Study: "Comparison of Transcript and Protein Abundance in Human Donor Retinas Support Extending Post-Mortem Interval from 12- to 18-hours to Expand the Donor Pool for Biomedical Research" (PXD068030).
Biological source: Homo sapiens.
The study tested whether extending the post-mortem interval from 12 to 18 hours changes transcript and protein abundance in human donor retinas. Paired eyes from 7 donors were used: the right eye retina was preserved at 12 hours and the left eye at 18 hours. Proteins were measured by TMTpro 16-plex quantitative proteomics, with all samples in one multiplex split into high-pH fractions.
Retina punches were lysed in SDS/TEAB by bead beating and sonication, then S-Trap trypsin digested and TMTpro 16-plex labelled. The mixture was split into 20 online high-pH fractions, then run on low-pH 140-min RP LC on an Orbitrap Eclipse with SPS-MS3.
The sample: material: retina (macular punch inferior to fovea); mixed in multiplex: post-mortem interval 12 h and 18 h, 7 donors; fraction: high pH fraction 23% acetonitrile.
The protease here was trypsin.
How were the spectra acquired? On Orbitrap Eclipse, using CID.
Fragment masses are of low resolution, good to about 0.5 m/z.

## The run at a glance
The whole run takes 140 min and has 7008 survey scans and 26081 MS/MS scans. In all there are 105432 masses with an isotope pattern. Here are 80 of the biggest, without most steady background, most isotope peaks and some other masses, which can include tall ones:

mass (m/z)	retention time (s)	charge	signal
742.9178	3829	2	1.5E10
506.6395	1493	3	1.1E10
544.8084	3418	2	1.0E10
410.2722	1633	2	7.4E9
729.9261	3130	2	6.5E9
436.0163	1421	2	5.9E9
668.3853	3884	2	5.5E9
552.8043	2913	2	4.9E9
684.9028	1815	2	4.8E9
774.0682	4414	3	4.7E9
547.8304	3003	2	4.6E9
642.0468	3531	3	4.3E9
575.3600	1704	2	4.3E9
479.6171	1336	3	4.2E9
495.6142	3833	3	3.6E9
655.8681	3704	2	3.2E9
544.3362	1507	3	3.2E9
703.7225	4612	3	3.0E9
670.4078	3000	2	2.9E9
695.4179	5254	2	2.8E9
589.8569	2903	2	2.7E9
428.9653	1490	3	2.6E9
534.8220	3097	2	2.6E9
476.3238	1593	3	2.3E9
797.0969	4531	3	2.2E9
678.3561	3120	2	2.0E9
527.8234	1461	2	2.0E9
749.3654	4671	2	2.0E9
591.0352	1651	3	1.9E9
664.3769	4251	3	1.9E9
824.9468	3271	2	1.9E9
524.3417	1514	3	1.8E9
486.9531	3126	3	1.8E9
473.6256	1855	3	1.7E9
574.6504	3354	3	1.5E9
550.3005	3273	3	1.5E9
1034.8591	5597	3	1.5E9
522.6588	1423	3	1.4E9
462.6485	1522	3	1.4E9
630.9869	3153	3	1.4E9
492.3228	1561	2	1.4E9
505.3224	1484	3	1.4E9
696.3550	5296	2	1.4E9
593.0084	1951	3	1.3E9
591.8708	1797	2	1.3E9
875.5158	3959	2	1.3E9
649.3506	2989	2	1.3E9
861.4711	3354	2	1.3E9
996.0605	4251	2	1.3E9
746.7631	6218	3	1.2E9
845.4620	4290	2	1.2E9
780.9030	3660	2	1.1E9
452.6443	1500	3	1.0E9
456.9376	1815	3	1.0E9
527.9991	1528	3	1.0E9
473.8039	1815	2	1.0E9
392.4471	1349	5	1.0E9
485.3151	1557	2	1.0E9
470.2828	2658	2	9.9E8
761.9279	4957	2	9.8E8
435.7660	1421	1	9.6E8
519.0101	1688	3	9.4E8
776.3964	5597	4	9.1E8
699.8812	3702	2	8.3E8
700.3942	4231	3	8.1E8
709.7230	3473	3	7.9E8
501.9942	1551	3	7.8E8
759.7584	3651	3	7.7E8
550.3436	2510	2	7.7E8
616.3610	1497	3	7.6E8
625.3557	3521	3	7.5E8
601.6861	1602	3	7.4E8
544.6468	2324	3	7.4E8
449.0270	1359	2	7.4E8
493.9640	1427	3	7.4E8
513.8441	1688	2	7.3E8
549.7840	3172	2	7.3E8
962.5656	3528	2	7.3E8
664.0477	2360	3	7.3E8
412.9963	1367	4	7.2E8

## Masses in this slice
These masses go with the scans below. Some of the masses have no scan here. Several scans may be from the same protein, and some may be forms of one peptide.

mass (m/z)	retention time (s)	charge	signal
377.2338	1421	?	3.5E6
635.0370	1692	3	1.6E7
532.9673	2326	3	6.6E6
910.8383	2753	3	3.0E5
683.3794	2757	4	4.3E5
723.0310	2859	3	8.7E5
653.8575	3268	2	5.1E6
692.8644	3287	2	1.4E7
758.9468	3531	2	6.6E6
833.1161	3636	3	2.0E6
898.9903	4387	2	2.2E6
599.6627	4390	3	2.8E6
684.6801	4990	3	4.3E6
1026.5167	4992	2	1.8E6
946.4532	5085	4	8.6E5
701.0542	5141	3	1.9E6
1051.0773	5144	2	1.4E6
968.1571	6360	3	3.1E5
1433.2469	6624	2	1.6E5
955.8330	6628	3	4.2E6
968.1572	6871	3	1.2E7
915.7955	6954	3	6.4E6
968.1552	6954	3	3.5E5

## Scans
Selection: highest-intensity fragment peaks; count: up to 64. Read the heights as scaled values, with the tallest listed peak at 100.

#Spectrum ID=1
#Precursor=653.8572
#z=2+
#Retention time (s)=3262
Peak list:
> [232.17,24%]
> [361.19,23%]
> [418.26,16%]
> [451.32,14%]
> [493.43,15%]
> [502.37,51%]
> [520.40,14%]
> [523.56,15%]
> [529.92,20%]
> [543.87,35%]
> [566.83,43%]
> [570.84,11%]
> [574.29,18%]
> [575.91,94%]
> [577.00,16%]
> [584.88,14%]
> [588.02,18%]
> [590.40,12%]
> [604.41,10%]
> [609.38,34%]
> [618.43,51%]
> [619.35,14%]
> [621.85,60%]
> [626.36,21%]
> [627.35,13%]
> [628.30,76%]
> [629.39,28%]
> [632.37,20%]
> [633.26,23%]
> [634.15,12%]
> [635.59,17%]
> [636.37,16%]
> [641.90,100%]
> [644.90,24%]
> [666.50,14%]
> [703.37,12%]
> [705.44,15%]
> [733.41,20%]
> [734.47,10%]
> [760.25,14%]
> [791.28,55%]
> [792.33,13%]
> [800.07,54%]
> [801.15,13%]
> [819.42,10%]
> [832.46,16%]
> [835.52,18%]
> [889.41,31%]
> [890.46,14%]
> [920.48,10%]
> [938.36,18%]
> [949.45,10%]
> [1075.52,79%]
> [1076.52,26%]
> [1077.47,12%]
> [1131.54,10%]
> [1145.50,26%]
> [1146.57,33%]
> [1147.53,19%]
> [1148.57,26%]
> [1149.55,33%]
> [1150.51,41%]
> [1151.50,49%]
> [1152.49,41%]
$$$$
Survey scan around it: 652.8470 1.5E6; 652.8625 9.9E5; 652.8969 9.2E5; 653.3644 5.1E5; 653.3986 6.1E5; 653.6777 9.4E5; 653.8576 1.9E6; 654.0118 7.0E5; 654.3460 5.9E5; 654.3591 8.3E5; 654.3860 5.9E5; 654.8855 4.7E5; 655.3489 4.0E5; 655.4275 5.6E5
Possible peptides:
- [TMTpro]-LWEVQDGR (fairly confident, 95%)
Ion assignments:
232.17,y(2)
574.29,y(5)
703.37,y(6)
889.41,y(7)
418.26,b(1)
604.41,b(2)
733.41,b(3)
832.46,b(4)
1075.52,b(6)
705.44,a(3)
644.90,precursor-H2O 2+
734.47,b(3) iso1
890.46,y(7) iso1
1076.52,b(6) iso1

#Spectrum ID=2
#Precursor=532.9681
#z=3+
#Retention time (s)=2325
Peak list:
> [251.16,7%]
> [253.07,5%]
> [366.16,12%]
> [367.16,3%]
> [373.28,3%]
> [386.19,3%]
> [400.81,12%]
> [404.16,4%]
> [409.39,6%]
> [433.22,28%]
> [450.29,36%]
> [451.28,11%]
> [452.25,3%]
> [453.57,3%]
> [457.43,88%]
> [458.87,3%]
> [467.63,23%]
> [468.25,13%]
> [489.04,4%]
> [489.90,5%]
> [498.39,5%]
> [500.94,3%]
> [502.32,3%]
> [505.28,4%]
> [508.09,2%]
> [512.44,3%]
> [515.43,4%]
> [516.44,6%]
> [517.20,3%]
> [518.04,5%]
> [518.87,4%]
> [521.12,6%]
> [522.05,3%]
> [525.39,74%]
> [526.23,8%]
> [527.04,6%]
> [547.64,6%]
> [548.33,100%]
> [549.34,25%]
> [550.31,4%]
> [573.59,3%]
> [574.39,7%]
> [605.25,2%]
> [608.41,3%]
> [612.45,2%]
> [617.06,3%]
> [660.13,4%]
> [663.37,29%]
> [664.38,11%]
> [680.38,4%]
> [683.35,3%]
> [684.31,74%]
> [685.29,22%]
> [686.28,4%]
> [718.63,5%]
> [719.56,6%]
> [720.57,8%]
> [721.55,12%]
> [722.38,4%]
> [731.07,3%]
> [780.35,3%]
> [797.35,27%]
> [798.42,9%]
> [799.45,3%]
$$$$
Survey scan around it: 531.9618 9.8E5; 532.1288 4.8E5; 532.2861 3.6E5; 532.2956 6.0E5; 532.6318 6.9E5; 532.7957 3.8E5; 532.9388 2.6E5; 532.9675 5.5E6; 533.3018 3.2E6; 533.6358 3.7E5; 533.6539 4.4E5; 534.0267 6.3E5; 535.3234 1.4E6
Possible peptides:
- [TMTpro]-TYDIHDPK[TMTpro] (fairly confident, 95%)
Ion assignments:
451.28,y(1)
548.33,y(2)
663.37,y(3)
400.81,y(4) 2+
457.43,y(5) 2+
684.31,b(3)
797.35,b(4)
467.63,b(5) 2+
525.39,b(6) 2+
433.22,y(1)-H2O
452.25,y(1) iso1
549.34,y(2) iso1
664.38,y(3) iso1
685.29,b(3) iso1
798.42,b(4) iso1

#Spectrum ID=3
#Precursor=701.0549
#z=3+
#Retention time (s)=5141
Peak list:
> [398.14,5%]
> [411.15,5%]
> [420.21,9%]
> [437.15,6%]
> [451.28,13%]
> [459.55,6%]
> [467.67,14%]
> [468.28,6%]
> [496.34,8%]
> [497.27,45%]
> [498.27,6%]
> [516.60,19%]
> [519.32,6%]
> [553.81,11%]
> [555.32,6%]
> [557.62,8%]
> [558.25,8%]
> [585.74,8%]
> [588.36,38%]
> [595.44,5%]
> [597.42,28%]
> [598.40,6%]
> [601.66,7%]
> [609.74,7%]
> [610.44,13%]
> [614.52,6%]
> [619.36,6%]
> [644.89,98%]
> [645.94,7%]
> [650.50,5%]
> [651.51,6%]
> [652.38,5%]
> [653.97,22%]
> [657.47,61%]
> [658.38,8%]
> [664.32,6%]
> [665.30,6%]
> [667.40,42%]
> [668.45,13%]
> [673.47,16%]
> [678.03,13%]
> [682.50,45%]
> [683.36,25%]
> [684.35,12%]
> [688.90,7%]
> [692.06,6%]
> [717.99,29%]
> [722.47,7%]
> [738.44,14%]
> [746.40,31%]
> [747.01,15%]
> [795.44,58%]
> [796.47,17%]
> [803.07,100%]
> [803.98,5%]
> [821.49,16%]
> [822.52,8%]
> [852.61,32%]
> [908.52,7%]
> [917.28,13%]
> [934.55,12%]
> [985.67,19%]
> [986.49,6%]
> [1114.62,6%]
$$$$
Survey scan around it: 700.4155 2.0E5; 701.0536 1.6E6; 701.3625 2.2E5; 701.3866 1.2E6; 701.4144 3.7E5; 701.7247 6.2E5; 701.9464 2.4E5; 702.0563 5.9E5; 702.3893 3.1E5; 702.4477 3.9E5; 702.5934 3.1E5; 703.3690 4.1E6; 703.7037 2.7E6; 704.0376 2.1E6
Possible peptides:
- [TMTpro]-TTTNVLGDSLGAGIVEHL (confident, 99%)
Ion assignments:
398.14,y(3)
497.27,y(4)
610.44,y(5)
667.40,y(6)
738.44,y(7)
795.44,y(8)
908.52,y(9)
722.47,b(4)
821.49,b(5)
934.55,b(6)
496.34,b(7) 2+
553.81,b(8) 2+
597.42,b(9) 2+
653.97,b(10) 2+
682.50,b(11) 2+
717.99,b(12) 2+
746.40,b(13) 2+
803.07,b(14) 2+
852.61,b(15) 2+
917.28,b(16) 2+
985.67,b(17) 2+
588.36,b(9)-H2O 2+
644.89,b(10)-H2O 2+
673.47,b(11)-H2O 2+
668.45,y(6) iso1
796.47,y(8) iso1
822.52,b(5) iso1

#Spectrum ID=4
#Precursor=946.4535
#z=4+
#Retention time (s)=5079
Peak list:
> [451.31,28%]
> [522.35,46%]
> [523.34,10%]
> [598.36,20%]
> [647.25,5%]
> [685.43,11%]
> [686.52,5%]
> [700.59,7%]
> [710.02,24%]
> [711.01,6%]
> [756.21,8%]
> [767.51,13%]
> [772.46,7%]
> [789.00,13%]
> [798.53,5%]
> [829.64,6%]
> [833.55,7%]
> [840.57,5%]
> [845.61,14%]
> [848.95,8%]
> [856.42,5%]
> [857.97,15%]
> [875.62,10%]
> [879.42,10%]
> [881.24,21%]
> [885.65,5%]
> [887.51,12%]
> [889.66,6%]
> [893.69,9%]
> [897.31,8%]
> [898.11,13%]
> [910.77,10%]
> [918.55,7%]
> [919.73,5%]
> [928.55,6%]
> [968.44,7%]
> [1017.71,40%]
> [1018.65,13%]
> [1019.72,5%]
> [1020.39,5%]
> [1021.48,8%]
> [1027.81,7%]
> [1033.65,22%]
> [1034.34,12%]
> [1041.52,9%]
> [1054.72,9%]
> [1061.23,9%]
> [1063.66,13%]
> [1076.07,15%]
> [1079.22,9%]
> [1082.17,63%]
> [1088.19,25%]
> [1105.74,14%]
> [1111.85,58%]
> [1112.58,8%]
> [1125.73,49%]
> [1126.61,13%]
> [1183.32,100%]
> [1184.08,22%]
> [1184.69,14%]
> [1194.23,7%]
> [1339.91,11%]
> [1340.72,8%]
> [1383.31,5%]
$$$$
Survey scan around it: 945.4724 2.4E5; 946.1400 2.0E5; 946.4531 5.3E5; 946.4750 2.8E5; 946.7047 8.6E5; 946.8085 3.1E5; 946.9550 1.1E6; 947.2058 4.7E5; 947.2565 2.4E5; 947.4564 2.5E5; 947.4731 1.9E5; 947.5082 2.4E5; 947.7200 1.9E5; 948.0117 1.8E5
Possible peptides:
- [TMTpro]-AAFFVTLDETEEGYRSEDPDTSMDSYAK[TMTpro] (confident, 99%)
Ion assignments:
451.31,y(1)
522.35,y(2)
685.43,y(3)
772.46,y(4)
887.51,y(5)
767.51,y(11) 2+
875.62,y(13) 2+
1063.66,y(16) 2+
840.57,b(5)
857.97,b(13) 2+
1017.71,b(15) 2+
1061.23,b(16) 2+
1125.73,b(17) 2+
1183.32,b(18) 2+
1339.91,b(21) 2+
1383.31,b(22) 2+
1054.72,b(7) or y(16)-H2O 2+
523.34,y(2) iso1
686.52,y(3) iso1

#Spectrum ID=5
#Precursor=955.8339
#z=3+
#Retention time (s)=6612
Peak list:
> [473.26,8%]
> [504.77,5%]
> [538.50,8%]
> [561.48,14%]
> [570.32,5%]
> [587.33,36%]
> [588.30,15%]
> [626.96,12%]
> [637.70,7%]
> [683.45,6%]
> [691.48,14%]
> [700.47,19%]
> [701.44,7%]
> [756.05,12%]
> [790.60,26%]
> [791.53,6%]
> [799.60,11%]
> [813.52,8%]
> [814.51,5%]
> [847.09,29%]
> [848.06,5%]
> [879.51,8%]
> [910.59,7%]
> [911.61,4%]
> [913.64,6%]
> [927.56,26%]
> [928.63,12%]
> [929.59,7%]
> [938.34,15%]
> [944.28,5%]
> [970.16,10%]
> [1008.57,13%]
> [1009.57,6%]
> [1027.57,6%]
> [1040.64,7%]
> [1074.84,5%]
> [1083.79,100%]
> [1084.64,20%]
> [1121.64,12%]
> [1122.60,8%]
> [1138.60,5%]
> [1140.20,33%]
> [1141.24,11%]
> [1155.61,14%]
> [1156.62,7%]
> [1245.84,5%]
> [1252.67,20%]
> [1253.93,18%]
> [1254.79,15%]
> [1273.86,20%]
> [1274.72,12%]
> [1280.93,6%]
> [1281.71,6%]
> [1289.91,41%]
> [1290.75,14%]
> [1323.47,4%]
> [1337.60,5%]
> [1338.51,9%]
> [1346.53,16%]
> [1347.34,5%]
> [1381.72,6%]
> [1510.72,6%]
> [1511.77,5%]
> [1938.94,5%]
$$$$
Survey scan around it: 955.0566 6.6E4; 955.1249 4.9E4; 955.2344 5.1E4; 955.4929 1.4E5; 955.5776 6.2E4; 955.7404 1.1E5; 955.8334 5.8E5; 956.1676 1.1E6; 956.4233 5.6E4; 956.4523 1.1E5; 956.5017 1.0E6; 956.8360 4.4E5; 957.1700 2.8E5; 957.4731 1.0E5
Possible peptides:
- [TMTpro]-TSGDTLELMEESLDINLLNNAIR (confident, 99%)
Ion assignments:
473.26,y(4)
587.33,y(5)
700.47,y(6)
813.52,y(7)
927.56,y(8)
1040.64,y(9)
1155.61,y(10)
879.51,b(6)
1008.57,b(7)
504.77,b(7) 2+
1121.64,b(8)
561.48,b(8) 2+
1252.67,b(9)
1381.72,b(10)
691.48,b(10) 2+
1510.72,b(11)
756.05,b(11) 2+
799.60,b(12) 2+
913.64,b(14) 2+
1938.94,b(15)
970.16,b(15) 2+
1083.79,b(17) 2+
1140.20,b(18) 2+
1253.93,b(20) 2+
1289.91,b(21) 2+
1346.53,b(22) 2+
570.32,y(5)-NH3
683.45,y(6)-NH3
910.59,y(8)-NH3
1138.60,y(10)-NH3
790.60,b(12)-H2O 2+
847.09,b(13)-H2O 2+
588.30,y(5) iso1
701.44,y(6) iso1
814.51,y(7) iso1
911.61,y(8)-NH3 iso1
928.63,y(8) iso1
1009.57,b(7) iso1
1122.60,b(8) iso1
1156.62,y(10) iso1
1511.77,b(11) iso1

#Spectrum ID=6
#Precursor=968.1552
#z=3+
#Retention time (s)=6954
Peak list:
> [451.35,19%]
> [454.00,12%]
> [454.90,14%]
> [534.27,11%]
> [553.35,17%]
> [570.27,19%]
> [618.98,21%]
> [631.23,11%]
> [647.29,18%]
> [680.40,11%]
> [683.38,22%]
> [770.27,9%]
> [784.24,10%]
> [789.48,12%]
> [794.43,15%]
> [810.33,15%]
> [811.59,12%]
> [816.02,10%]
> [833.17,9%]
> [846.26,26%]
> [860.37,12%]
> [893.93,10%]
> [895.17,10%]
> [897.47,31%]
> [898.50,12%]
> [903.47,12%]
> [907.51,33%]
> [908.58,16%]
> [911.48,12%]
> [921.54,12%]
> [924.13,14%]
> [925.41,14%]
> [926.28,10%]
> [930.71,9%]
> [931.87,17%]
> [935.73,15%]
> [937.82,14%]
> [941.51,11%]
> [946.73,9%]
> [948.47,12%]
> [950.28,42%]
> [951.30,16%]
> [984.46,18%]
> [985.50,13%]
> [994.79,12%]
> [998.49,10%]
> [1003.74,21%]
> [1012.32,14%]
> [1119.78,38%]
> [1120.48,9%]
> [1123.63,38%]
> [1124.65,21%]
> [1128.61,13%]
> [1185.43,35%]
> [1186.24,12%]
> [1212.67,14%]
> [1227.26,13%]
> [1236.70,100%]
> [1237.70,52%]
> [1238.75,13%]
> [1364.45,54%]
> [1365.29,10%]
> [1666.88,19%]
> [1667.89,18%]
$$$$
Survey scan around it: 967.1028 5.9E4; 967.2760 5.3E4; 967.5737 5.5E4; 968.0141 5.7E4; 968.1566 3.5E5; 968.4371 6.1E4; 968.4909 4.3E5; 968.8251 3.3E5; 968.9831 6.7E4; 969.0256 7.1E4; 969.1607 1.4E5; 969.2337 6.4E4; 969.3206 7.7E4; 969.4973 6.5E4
Possible peptides:
- [TMTpro]-FEVNISELPDEIDISSYIEQ[Deamidated]TR (leaning, 80%)
- [TMTpro]-FEVNISELPDEIDISSYIEQTR[Deamidated] (doubtful, 10%)
The doubt is over which residue is modified.
Ion assignments (best match):
534.27,y(4)
647.29,y(5)
810.33,y(6)
897.47,y(7)
984.46,y(8)
1212.67,y(10)
1666.88,y(14)
998.49,y(17) 2+
680.40,b(3)
794.43,b(4)
907.51,b(5)
1123.63,b(7)
1236.70,b(8)
789.48,b(11) 2+
846.26,b(12) 2+
903.47,b(13) 2+
1003.74,b(15) 2+
1128.61,b(17) 2+
1185.43,b(18) 2+
1364.45,b(21) 2+
1119.78,b(17)-H2O 2+
553.35,a(2)
898.50,y(7) iso1
908.58,b(5) iso1
985.50,y(8) iso1
1124.65,b(7) iso1
1237.70,b(8) iso1
1667.89,y(14) iso1

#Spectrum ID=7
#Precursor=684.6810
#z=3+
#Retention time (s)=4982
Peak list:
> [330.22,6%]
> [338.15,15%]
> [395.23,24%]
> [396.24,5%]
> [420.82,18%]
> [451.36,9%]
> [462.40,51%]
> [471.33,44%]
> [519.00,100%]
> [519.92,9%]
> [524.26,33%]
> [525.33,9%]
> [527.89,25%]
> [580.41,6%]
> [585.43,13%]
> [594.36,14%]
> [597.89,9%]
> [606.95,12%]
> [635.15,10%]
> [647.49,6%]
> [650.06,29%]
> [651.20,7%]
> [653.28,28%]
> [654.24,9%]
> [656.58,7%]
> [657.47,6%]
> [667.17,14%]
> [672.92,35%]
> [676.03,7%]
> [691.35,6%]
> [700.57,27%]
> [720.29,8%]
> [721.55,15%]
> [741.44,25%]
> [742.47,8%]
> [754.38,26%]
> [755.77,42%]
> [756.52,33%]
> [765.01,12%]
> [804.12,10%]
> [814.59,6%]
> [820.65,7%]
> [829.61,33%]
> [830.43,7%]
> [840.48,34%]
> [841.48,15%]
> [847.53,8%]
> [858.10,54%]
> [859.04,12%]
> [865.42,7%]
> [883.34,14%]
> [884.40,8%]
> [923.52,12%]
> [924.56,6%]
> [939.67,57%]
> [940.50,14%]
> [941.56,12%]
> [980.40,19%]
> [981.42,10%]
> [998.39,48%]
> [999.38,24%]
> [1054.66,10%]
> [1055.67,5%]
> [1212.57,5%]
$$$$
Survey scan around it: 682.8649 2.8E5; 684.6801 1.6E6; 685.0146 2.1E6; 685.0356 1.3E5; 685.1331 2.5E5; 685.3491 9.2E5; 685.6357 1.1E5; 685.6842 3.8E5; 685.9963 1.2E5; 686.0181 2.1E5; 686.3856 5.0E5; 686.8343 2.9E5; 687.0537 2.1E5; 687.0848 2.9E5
Possible peptides:
- [TMTpro]-AAFFVTLDETEEGYR (confident, 99%)
Ion assignments:
338.15,y(2)
395.23,y(3)
524.26,y(4)
653.28,y(5)
754.38,y(6)
883.34,y(7)
998.39,y(8)
1212.57,y(10)
606.95,y(10) 2+
656.58,y(11) 2+
594.36,b(3)
741.44,b(4)
840.48,b(5)
471.33,b(6) 2+
1054.66,b(7)
527.89,b(7) 2+
585.43,b(8) 2+
650.06,b(9) 2+
700.57,b(10) 2+
765.01,b(11) 2+
829.61,b(12) 2+
858.10,b(13) 2+
939.67,b(14) 2+
865.42,y(7)-H2O
980.40,y(8)-H2O
597.89,y(10)-H2O 2+
647.49,y(11)-H2O 2+
923.52,b(6)-H2O
519.00,b(7)-H2O 2+
691.35,b(10)-H2O 2+
820.65,b(12)-H2O 2+
396.24,y(3) iso1
525.33,y(4) iso1
654.24,y(5) iso1
742.47,b(4) iso1
841.48,b(5) iso1
884.40,y(7) iso1
924.56,b(6)-H2O iso1
981.42,y(8)-H2O iso1
999.38,y(8) iso1
1055.67,b(7) iso1

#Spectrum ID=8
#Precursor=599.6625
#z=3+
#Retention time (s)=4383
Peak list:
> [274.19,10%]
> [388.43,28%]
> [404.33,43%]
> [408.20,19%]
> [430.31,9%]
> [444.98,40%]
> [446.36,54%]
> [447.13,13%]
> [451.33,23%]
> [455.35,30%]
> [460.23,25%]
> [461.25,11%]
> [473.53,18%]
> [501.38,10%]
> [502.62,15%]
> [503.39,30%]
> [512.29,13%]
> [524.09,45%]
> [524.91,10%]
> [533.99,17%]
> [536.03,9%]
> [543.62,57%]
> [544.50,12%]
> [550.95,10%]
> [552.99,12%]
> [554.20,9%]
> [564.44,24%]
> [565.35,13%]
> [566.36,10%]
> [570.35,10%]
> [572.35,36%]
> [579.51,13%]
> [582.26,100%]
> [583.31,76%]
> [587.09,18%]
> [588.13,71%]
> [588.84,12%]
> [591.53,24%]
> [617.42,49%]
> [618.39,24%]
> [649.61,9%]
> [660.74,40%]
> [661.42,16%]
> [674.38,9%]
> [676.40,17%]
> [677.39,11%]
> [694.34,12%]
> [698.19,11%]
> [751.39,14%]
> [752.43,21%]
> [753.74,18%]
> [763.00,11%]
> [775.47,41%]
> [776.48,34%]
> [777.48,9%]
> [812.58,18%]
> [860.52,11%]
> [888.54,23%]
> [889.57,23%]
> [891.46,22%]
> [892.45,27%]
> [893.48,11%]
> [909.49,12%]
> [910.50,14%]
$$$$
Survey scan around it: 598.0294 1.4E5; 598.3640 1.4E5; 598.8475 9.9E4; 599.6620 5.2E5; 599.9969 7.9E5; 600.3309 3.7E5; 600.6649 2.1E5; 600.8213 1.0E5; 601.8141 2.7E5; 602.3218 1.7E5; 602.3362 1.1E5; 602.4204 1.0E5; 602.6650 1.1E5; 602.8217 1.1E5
Possible peptides:
- [TMTpro]-IEEVIGTGSFGEVR (confident, 99%)
Ion assignments:
274.19,y(2)
460.23,y(4)
694.34,y(6)
751.39,y(7)
909.49,y(9)
455.35,y(9) 2+
676.40,b(3)
775.47,b(4)
888.54,b(5)
524.09,b(7) 2+
698.19,b(11) 2+
543.62,b(8)-H2O 2+

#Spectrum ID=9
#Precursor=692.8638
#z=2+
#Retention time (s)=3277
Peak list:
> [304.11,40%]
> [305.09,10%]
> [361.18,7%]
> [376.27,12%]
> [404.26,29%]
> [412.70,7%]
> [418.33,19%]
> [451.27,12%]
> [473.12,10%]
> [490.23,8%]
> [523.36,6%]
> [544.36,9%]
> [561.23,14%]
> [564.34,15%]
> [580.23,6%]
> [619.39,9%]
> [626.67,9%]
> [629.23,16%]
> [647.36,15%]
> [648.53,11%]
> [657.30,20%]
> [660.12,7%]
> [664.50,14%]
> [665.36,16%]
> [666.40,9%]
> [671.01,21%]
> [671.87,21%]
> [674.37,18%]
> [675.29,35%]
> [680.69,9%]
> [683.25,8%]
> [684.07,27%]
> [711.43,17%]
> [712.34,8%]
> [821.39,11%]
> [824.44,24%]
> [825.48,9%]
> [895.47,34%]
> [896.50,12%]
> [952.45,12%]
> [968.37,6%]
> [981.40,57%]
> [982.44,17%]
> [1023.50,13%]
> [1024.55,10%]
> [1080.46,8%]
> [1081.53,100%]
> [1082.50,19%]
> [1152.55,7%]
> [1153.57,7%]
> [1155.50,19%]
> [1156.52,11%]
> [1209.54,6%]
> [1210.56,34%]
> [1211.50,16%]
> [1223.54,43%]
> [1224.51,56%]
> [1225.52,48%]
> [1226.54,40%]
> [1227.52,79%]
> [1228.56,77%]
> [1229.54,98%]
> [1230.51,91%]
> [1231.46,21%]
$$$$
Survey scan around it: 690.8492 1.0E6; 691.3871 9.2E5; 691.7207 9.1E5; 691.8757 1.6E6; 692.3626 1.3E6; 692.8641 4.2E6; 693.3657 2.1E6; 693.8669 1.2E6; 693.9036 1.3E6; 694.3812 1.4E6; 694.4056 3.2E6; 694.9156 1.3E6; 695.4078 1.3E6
Possible peptides:
- [TMTpro]-VC[Carbamidomethyl]FLAGEER (confident, 99%)
Ion assignments:
304.11,y(2)
490.23,y(4)
561.23,y(5)
674.37,y(6)
821.39,y(7)
981.40,y(8)
404.26,b(1)
564.34,b(2)
711.43,b(3)
824.44,b(4)
895.47,b(5)
952.45,b(6)
1081.53,b(7)
1210.56,b(8)
473.12,y(4)-NH3
657.30,y(6)-NH3
376.27,a(1)
683.25,a(3)
684.07,precursor-H2O 2+
712.34,b(3) iso1
825.48,b(4) iso1
896.50,b(5) iso1
982.44,y(8) iso1
1082.50,b(7) iso1
1211.50,b(8) iso1

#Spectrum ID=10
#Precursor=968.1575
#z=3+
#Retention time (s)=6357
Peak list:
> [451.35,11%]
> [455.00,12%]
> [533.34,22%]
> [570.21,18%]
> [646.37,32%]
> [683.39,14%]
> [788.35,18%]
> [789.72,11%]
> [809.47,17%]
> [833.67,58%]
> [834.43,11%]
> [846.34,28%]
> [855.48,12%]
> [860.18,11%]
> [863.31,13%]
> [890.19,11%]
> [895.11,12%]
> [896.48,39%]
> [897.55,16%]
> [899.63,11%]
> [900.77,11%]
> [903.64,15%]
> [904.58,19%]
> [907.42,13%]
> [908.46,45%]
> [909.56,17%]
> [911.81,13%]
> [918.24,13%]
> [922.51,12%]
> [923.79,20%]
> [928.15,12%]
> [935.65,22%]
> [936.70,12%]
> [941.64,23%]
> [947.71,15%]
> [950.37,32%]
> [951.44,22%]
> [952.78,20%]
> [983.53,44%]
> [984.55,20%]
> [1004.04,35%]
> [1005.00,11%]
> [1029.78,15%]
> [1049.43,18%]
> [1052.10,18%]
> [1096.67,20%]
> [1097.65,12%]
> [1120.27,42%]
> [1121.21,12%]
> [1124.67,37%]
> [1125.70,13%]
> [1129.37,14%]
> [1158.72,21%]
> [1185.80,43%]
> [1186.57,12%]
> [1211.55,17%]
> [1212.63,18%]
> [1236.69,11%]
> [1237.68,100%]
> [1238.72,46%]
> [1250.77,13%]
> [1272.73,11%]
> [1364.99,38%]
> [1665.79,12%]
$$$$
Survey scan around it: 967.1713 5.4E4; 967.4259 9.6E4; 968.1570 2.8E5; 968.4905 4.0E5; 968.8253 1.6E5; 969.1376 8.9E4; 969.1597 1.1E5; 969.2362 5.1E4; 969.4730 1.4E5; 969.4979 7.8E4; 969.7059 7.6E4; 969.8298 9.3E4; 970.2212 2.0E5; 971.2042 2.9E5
Possible peptides:
- [TMTpro]-FEVN[Deamidated]ISELPDEIDISSYIEQTR (leaning, 80%)
Ion assignments:
533.34,y(4)
646.37,y(5)
809.47,y(6)
896.48,y(7)
983.53,y(8)
1211.55,y(10)
1665.79,y(14)
833.67,y(14) 2+
890.19,y(15) 2+
908.46,b(5)
1124.67,b(7)
1237.68,b(8)
846.34,b(12) 2+
1004.04,b(15) 2+
1129.37,b(17) 2+
1185.80,b(18) 2+
1364.99,b(21) 2+
895.11,b(13)-H2O 2+
1120.27,b(17)-H2O 2+
1096.67,y(9) or a(7)
897.55,y(7) iso1
909.56,b(5) iso1
984.55,y(8) iso1
1125.70,b(7) iso1
1238.72,b(8) iso1

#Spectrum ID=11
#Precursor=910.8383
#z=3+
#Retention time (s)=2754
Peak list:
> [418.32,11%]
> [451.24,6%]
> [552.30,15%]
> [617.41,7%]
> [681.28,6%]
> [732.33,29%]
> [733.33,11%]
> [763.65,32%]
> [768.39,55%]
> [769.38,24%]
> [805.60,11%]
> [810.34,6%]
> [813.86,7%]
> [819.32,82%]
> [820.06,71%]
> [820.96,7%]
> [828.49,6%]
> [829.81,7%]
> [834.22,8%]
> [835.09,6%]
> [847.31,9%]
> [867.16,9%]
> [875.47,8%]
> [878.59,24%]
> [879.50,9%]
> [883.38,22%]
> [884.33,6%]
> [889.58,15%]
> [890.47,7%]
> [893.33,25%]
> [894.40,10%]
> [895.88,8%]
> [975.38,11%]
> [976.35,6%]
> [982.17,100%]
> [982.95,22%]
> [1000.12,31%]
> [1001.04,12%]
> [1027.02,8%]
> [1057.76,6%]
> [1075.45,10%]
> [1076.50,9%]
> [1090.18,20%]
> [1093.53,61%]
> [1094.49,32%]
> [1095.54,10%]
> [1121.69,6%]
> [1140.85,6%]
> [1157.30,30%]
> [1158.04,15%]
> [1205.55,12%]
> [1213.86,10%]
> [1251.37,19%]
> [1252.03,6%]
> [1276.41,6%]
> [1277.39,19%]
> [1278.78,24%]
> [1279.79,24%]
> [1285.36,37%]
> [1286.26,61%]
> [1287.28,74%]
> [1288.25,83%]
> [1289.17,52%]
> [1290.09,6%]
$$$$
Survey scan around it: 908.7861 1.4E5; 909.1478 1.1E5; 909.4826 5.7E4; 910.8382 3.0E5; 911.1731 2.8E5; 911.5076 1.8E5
Possible peptides:
- [TMTpro]-IAQDNETEK[TMTpro]PIDSETK[TMTpro] (confident, 99%)
Ion assignments:
451.24,y(1)
552.30,y(2)
681.28,y(3)
768.39,y(4)
883.38,y(5)
1093.53,y(7)
763.65,y(8) 2+
878.59,y(10) 2+
1000.12,y(12) 2+
1057.76,y(13) 2+
1121.69,y(14) 2+
1157.30,y(15) 2+
418.32,b(1)
617.41,b(3)
732.33,b(4)
975.38,b(6)
1205.55,b(8)
819.32,b(9) 2+
982.17,b(12) 2+
1090.18,b(14) 2+
1140.85,b(15) 2+
1075.45,y(7)-H2O
810.34,b(9)-H2O 2+
733.33,b(4) iso1
769.38,y(4) iso1
884.33,y(5) iso1
976.35,b(6) iso1
1094.49,y(7) iso1

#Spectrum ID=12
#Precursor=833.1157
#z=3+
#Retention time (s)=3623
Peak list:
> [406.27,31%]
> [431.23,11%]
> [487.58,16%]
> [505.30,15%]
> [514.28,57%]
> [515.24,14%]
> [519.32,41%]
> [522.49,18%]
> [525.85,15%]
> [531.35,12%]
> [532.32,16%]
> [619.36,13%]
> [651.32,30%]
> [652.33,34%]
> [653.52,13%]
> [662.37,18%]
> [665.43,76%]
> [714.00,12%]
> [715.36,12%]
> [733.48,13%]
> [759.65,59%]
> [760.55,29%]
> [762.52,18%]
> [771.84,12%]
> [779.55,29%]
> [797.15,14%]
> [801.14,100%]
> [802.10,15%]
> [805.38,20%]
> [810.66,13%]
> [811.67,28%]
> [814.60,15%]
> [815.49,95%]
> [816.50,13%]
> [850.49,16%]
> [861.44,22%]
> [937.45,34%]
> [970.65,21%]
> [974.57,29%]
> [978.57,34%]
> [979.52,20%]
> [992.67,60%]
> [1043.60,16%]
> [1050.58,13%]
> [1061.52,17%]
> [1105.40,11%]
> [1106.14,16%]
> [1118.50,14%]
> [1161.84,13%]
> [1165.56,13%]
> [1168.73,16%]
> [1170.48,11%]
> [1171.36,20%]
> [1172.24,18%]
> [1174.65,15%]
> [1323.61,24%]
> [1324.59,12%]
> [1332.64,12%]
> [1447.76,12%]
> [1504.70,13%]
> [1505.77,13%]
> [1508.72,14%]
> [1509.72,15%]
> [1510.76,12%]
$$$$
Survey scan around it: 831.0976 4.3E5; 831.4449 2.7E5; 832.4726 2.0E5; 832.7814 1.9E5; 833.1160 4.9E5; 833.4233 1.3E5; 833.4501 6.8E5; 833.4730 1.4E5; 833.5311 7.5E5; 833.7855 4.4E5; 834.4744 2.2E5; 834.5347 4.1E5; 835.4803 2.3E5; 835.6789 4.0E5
Possible peptides:
- [TMTpro]-NISNQLSIGTDISAQHPELR (confident, 99%)
Ion assignments:
514.28,y(4)
651.32,y(5)
850.49,y(7)
937.45,y(8)
1050.58,y(9)
525.85,y(9) 2+
1165.56,y(10)
1323.61,y(12)
662.37,y(12) 2+
762.52,y(14) 2+
532.32,b(2)
619.36,b(3)
733.48,b(4)
861.44,b(5)
974.57,b(6)
1061.52,b(7)
1174.65,b(8)
1332.64,b(10)
1447.76,b(11)
992.67,b(16) 2+
1105.40,b(18) 2+
1505.77,y(14)-H2O
1043.60,b(7)-H2O
815.49,b(13)-H2O 2+
715.36,b(4)-H2O or b(11)-H2O 2+
1324.59,y(12) iso1

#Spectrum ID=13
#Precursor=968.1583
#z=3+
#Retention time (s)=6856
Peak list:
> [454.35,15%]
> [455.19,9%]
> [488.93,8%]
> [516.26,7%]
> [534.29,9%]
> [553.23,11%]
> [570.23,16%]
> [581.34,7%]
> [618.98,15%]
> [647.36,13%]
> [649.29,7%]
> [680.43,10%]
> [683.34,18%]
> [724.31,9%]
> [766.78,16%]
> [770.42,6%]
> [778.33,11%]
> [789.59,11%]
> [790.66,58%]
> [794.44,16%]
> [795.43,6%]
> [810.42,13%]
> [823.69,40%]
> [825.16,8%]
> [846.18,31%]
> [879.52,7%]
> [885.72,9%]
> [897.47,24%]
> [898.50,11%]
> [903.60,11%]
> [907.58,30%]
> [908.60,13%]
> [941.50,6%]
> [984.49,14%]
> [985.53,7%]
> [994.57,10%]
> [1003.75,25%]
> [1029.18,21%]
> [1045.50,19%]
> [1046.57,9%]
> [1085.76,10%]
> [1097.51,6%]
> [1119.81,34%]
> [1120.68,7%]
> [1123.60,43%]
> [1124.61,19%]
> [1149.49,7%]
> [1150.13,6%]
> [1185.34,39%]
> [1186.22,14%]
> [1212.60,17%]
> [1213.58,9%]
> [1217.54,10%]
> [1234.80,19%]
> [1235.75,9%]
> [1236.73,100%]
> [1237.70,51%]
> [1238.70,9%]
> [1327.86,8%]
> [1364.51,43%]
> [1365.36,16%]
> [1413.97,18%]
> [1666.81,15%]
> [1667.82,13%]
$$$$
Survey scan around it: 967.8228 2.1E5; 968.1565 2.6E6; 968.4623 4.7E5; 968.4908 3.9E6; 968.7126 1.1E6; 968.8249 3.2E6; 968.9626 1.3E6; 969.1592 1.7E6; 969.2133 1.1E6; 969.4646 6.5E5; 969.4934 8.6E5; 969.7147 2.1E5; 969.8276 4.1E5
Possible peptides:
- [TMTpro]-FEVNISELPDEIDISSYIEQ[Deamidated]TR (leaning, 80%)
- [TMTpro]-FEVNISELPDEIDISSYIEQTR[Deamidated] (doubtful, 10%)
The doubt is over which residue is modified.
Ion assignments (best match):
534.29,y(4)
647.36,y(5)
810.42,y(6)
897.47,y(7)
984.49,y(8)
1097.51,y(9)
1212.60,y(10)
1666.81,y(14)
581.34,b(2)
680.43,b(3)
794.44,b(4)
907.58,b(5)
454.35,b(5) 2+
994.57,b(6)
1123.60,b(7)
1236.73,b(8)
618.98,b(8) 2+
789.59,b(11) 2+
846.18,b(12) 2+
903.60,b(13) 2+
1003.75,b(15) 2+
1185.34,b(18) 2+
1364.51,b(21) 2+
516.26,y(4)-H2O
1119.81,b(17)-H2O 2+
795.43,b(4) iso1
898.50,y(7) iso1
908.60,b(5) iso1
985.53,y(8) iso1
1124.61,b(7) iso1
1213.58,y(10) iso1
1237.70,b(8) iso1
1667.82,y(14) iso1

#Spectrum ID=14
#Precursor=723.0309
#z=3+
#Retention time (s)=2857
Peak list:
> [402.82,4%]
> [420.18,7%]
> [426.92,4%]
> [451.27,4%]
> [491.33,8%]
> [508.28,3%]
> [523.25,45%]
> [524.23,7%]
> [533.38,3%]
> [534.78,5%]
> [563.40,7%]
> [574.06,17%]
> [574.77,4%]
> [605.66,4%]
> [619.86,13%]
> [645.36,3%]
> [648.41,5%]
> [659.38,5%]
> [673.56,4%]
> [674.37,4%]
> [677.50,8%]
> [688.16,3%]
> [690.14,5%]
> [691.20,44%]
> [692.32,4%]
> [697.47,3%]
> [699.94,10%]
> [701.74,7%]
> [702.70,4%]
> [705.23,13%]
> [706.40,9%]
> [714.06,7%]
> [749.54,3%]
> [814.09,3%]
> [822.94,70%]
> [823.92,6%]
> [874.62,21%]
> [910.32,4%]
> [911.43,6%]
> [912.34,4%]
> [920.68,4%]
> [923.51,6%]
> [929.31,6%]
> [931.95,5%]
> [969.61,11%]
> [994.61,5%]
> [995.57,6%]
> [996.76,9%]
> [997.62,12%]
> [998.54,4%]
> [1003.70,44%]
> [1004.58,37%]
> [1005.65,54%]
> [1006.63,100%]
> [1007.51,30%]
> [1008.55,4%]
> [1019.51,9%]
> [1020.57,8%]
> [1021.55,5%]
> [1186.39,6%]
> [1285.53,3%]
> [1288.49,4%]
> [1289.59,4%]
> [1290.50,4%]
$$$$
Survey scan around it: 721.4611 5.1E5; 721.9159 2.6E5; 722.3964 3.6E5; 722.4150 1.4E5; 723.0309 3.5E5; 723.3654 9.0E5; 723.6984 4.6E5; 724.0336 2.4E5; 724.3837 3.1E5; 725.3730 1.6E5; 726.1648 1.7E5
Possible peptides:
- [TMTpro]-DK[TMTpro]ESGIC[Carbamidomethyl]MDSGGFR (confident, 99%)
Ion assignments:
523.25,y(5)
929.31,y(8)
1186.39,y(11)
874.62,y(13) 2+
420.18,b(1)
491.33,b(3) 2+
619.86,b(6) 2+
699.94,b(7) 2+
822.94,b(9) 2+
923.51,b(12) 2+
996.76,b(13) 2+
524.23,y(5) iso1

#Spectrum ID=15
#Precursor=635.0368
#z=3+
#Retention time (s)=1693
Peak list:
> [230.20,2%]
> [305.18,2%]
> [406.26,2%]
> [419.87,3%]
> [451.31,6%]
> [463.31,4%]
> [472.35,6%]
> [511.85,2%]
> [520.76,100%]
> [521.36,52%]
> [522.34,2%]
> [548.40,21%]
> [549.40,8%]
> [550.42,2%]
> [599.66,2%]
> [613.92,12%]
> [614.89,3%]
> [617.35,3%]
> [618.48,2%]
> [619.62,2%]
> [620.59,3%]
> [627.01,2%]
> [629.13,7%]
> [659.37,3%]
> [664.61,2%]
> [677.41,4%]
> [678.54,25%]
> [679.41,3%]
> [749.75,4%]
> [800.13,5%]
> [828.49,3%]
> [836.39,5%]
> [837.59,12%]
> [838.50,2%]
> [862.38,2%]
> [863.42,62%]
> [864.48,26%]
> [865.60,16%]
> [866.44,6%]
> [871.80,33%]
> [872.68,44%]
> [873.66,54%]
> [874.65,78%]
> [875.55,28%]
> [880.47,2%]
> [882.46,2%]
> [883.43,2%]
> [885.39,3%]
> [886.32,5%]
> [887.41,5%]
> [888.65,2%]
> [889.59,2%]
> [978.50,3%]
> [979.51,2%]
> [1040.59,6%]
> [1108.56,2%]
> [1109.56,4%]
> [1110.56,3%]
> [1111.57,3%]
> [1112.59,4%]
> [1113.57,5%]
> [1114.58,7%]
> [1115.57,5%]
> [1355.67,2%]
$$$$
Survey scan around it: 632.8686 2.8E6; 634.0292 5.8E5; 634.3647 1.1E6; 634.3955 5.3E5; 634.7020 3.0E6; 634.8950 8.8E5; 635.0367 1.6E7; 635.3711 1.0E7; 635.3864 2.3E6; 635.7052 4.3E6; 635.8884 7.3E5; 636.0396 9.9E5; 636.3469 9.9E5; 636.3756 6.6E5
Possible peptides:
- [TMTpro]-TK[TMTpro]SN[Deamidated]GEEPK[TMTpro] (confident, 99%)
Ion assignments:
451.31,y(1)
548.40,y(2)
677.41,y(3)
863.42,y(5)
978.50,y(6)
749.75,y(8) 2+
406.26,b(1)
419.87,b(2) 2+
463.31,b(3) 2+
1040.59,b(4)
520.76,b(4) 2+
613.92,b(6) 2+
1355.67,b(7)
678.54,b(7) 2+
659.37,y(3)-H2O
629.13,precursor-H2O 3+
864.48,y(5) iso1
979.51,y(6) iso1

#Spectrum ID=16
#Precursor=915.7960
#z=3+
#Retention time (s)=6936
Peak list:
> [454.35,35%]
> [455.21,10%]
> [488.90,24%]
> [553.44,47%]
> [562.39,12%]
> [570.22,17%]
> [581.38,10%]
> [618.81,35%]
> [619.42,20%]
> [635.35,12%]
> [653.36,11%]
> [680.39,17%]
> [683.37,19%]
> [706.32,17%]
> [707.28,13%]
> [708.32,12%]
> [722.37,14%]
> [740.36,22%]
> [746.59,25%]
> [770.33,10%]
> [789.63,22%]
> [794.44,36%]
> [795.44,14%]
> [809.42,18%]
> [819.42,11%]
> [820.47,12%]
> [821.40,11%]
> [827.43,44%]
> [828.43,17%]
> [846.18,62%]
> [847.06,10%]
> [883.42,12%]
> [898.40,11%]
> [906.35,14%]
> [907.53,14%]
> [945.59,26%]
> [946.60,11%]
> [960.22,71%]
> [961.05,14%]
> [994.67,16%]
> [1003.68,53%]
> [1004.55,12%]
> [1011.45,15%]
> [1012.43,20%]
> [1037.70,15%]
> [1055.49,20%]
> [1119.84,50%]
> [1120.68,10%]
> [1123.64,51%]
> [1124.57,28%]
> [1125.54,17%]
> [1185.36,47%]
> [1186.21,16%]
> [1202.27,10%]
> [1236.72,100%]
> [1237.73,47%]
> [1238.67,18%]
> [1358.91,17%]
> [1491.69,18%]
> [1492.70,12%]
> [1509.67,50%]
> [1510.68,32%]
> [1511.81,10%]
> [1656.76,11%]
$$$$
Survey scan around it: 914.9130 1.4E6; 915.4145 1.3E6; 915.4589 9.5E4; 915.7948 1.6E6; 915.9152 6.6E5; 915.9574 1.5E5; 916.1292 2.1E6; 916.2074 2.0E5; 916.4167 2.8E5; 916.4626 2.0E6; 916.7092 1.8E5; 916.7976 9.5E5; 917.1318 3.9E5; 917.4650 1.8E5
Possible peptides:
- [TMTpro]-FEVNISELPDEIDISSYIEQT (confident, 99%)
Ion assignments:
653.36,y(5)
740.36,y(6)
827.43,y(7)
1055.49,y(9)
1509.67,y(13)
581.38,b(2)
680.39,b(3)
794.44,b(4)
907.53,b(5)
454.35,b(5) 2+
1123.64,b(7)
1236.72,b(8)
618.81,b(8) 2+
789.63,b(11) 2+
846.18,b(12) 2+
960.22,b(14) 2+
1003.68,b(15) 2+
1185.36,b(18) 2+
635.35,y(5)-H2O
722.37,y(6)-H2O
809.42,y(7)-H2O
1491.69,y(13)-H2O
1119.84,b(17)-H2O 2+
553.44,a(2)
994.67,b(15)-H2O 2+ or b(6)
795.44,b(4) iso1
828.43,y(7) iso1
1124.57,b(7) iso1
1237.73,b(8) iso1
1492.70,y(13)-H2O iso1
1510.68,y(13) iso1

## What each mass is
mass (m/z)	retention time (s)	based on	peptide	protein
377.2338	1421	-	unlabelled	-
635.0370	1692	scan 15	[TMTpro]-TK[TMTpro]SN[Deamidated]GEEPK[TMTpro]	SLC1A3
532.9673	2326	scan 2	[TMTpro]-TYDIHDPK[TMTpro]	ODR4
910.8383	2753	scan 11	[TMTpro]-IAQDNETEK[TMTpro]PIDSETK[TMTpro]	SLC1A3
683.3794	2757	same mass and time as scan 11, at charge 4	[TMTpro]-IAQDNETEK[TMTpro]PIDSETK[TMTpro]	SLC1A3
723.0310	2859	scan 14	[TMTpro]-DK[TMTpro]ESGIC[Carbamidomethyl]MDSGGFR	SCRN2
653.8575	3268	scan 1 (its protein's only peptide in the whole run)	[TMTpro]-LWEVQDGR	CMPK2 (rests on one peptide)
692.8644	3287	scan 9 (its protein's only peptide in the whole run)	[TMTpro]-VC[Carbamidomethyl]FLAGEER	CACNG5 (rests on one peptide)
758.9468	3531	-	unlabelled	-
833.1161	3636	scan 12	[TMTpro]-NISNQLSIGTDISAQHPELR	SCRN2
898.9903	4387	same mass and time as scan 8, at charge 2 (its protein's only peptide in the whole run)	[TMTpro]-IEEVIGTGSFGEVR	EPHB6 (rests on one peptide)
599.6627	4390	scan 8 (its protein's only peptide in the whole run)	[TMTpro]-IEEVIGTGSFGEVR	EPHB6 (rests on one peptide)
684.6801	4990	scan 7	[TMTpro]-AAFFVTLDETEEGYR	CPT1A
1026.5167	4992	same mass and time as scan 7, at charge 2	[TMTpro]-AAFFVTLDETEEGYR	CPT1A
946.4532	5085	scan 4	[TMTpro]-AAFFVTLDETEEGYRSEDPDTSMDSYAK[TMTpro]	CPT1A
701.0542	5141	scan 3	[TMTpro]-TTTNVLGDSLGAGIVEHL	SLC1A3
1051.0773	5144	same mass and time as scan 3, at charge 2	[TMTpro]-TTTNVLGDSLGAGIVEHL	SLC1A3
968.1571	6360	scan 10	[TMTpro]-FEVN[Deamidated]ISELPDEIDISSYIEQTR (uncertain)	DDX39B, if the peptide is right
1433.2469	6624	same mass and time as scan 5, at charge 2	[TMTpro]-TSGDTLELMEESLDINLLNNAIR	NUP160
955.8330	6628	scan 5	[TMTpro]-TSGDTLELMEESLDINLLNNAIR	NUP160
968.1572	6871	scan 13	[TMTpro]-FEVNISELPDEIDISSYIEQ[Deamidated]TR (site uncertain)	DDX39B
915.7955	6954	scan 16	[TMTpro]-FEVNISELPDEIDISSYIEQT	DDX39B
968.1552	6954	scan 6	[TMTpro]-FEVNISELPDEIDISSYIEQ[Deamidated]TR (site uncertain)	DDX39B

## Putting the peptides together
- Scans 3, 11 and 15: 3 peptides of Excitatory amino acid transporter 1 (SLC1A3, P43003). These scans cover residues 2-10, 480-497 and 526-541 of its 542 residues.
- Scans 4 and 7: 2 peptides of Carnitine O-palmitoyltransferase 1, liver isoform (CPT1A, P50416). These scans cover residues 414-441 of its 773 residues.
- Scans 6, 13 and 16: 2 peptides of Spliceosome RNA helicase DDX39B (DDX39B, Q13838). These scans cover residues 407-428 of its 428 residues. Scan 10 may belong here too.
- Scans 12 and 14: 2 peptides of Secernin-2 (SCRN2, Q96FV2). These scans cover residues 190-209 and 271-284 of its 425 residues.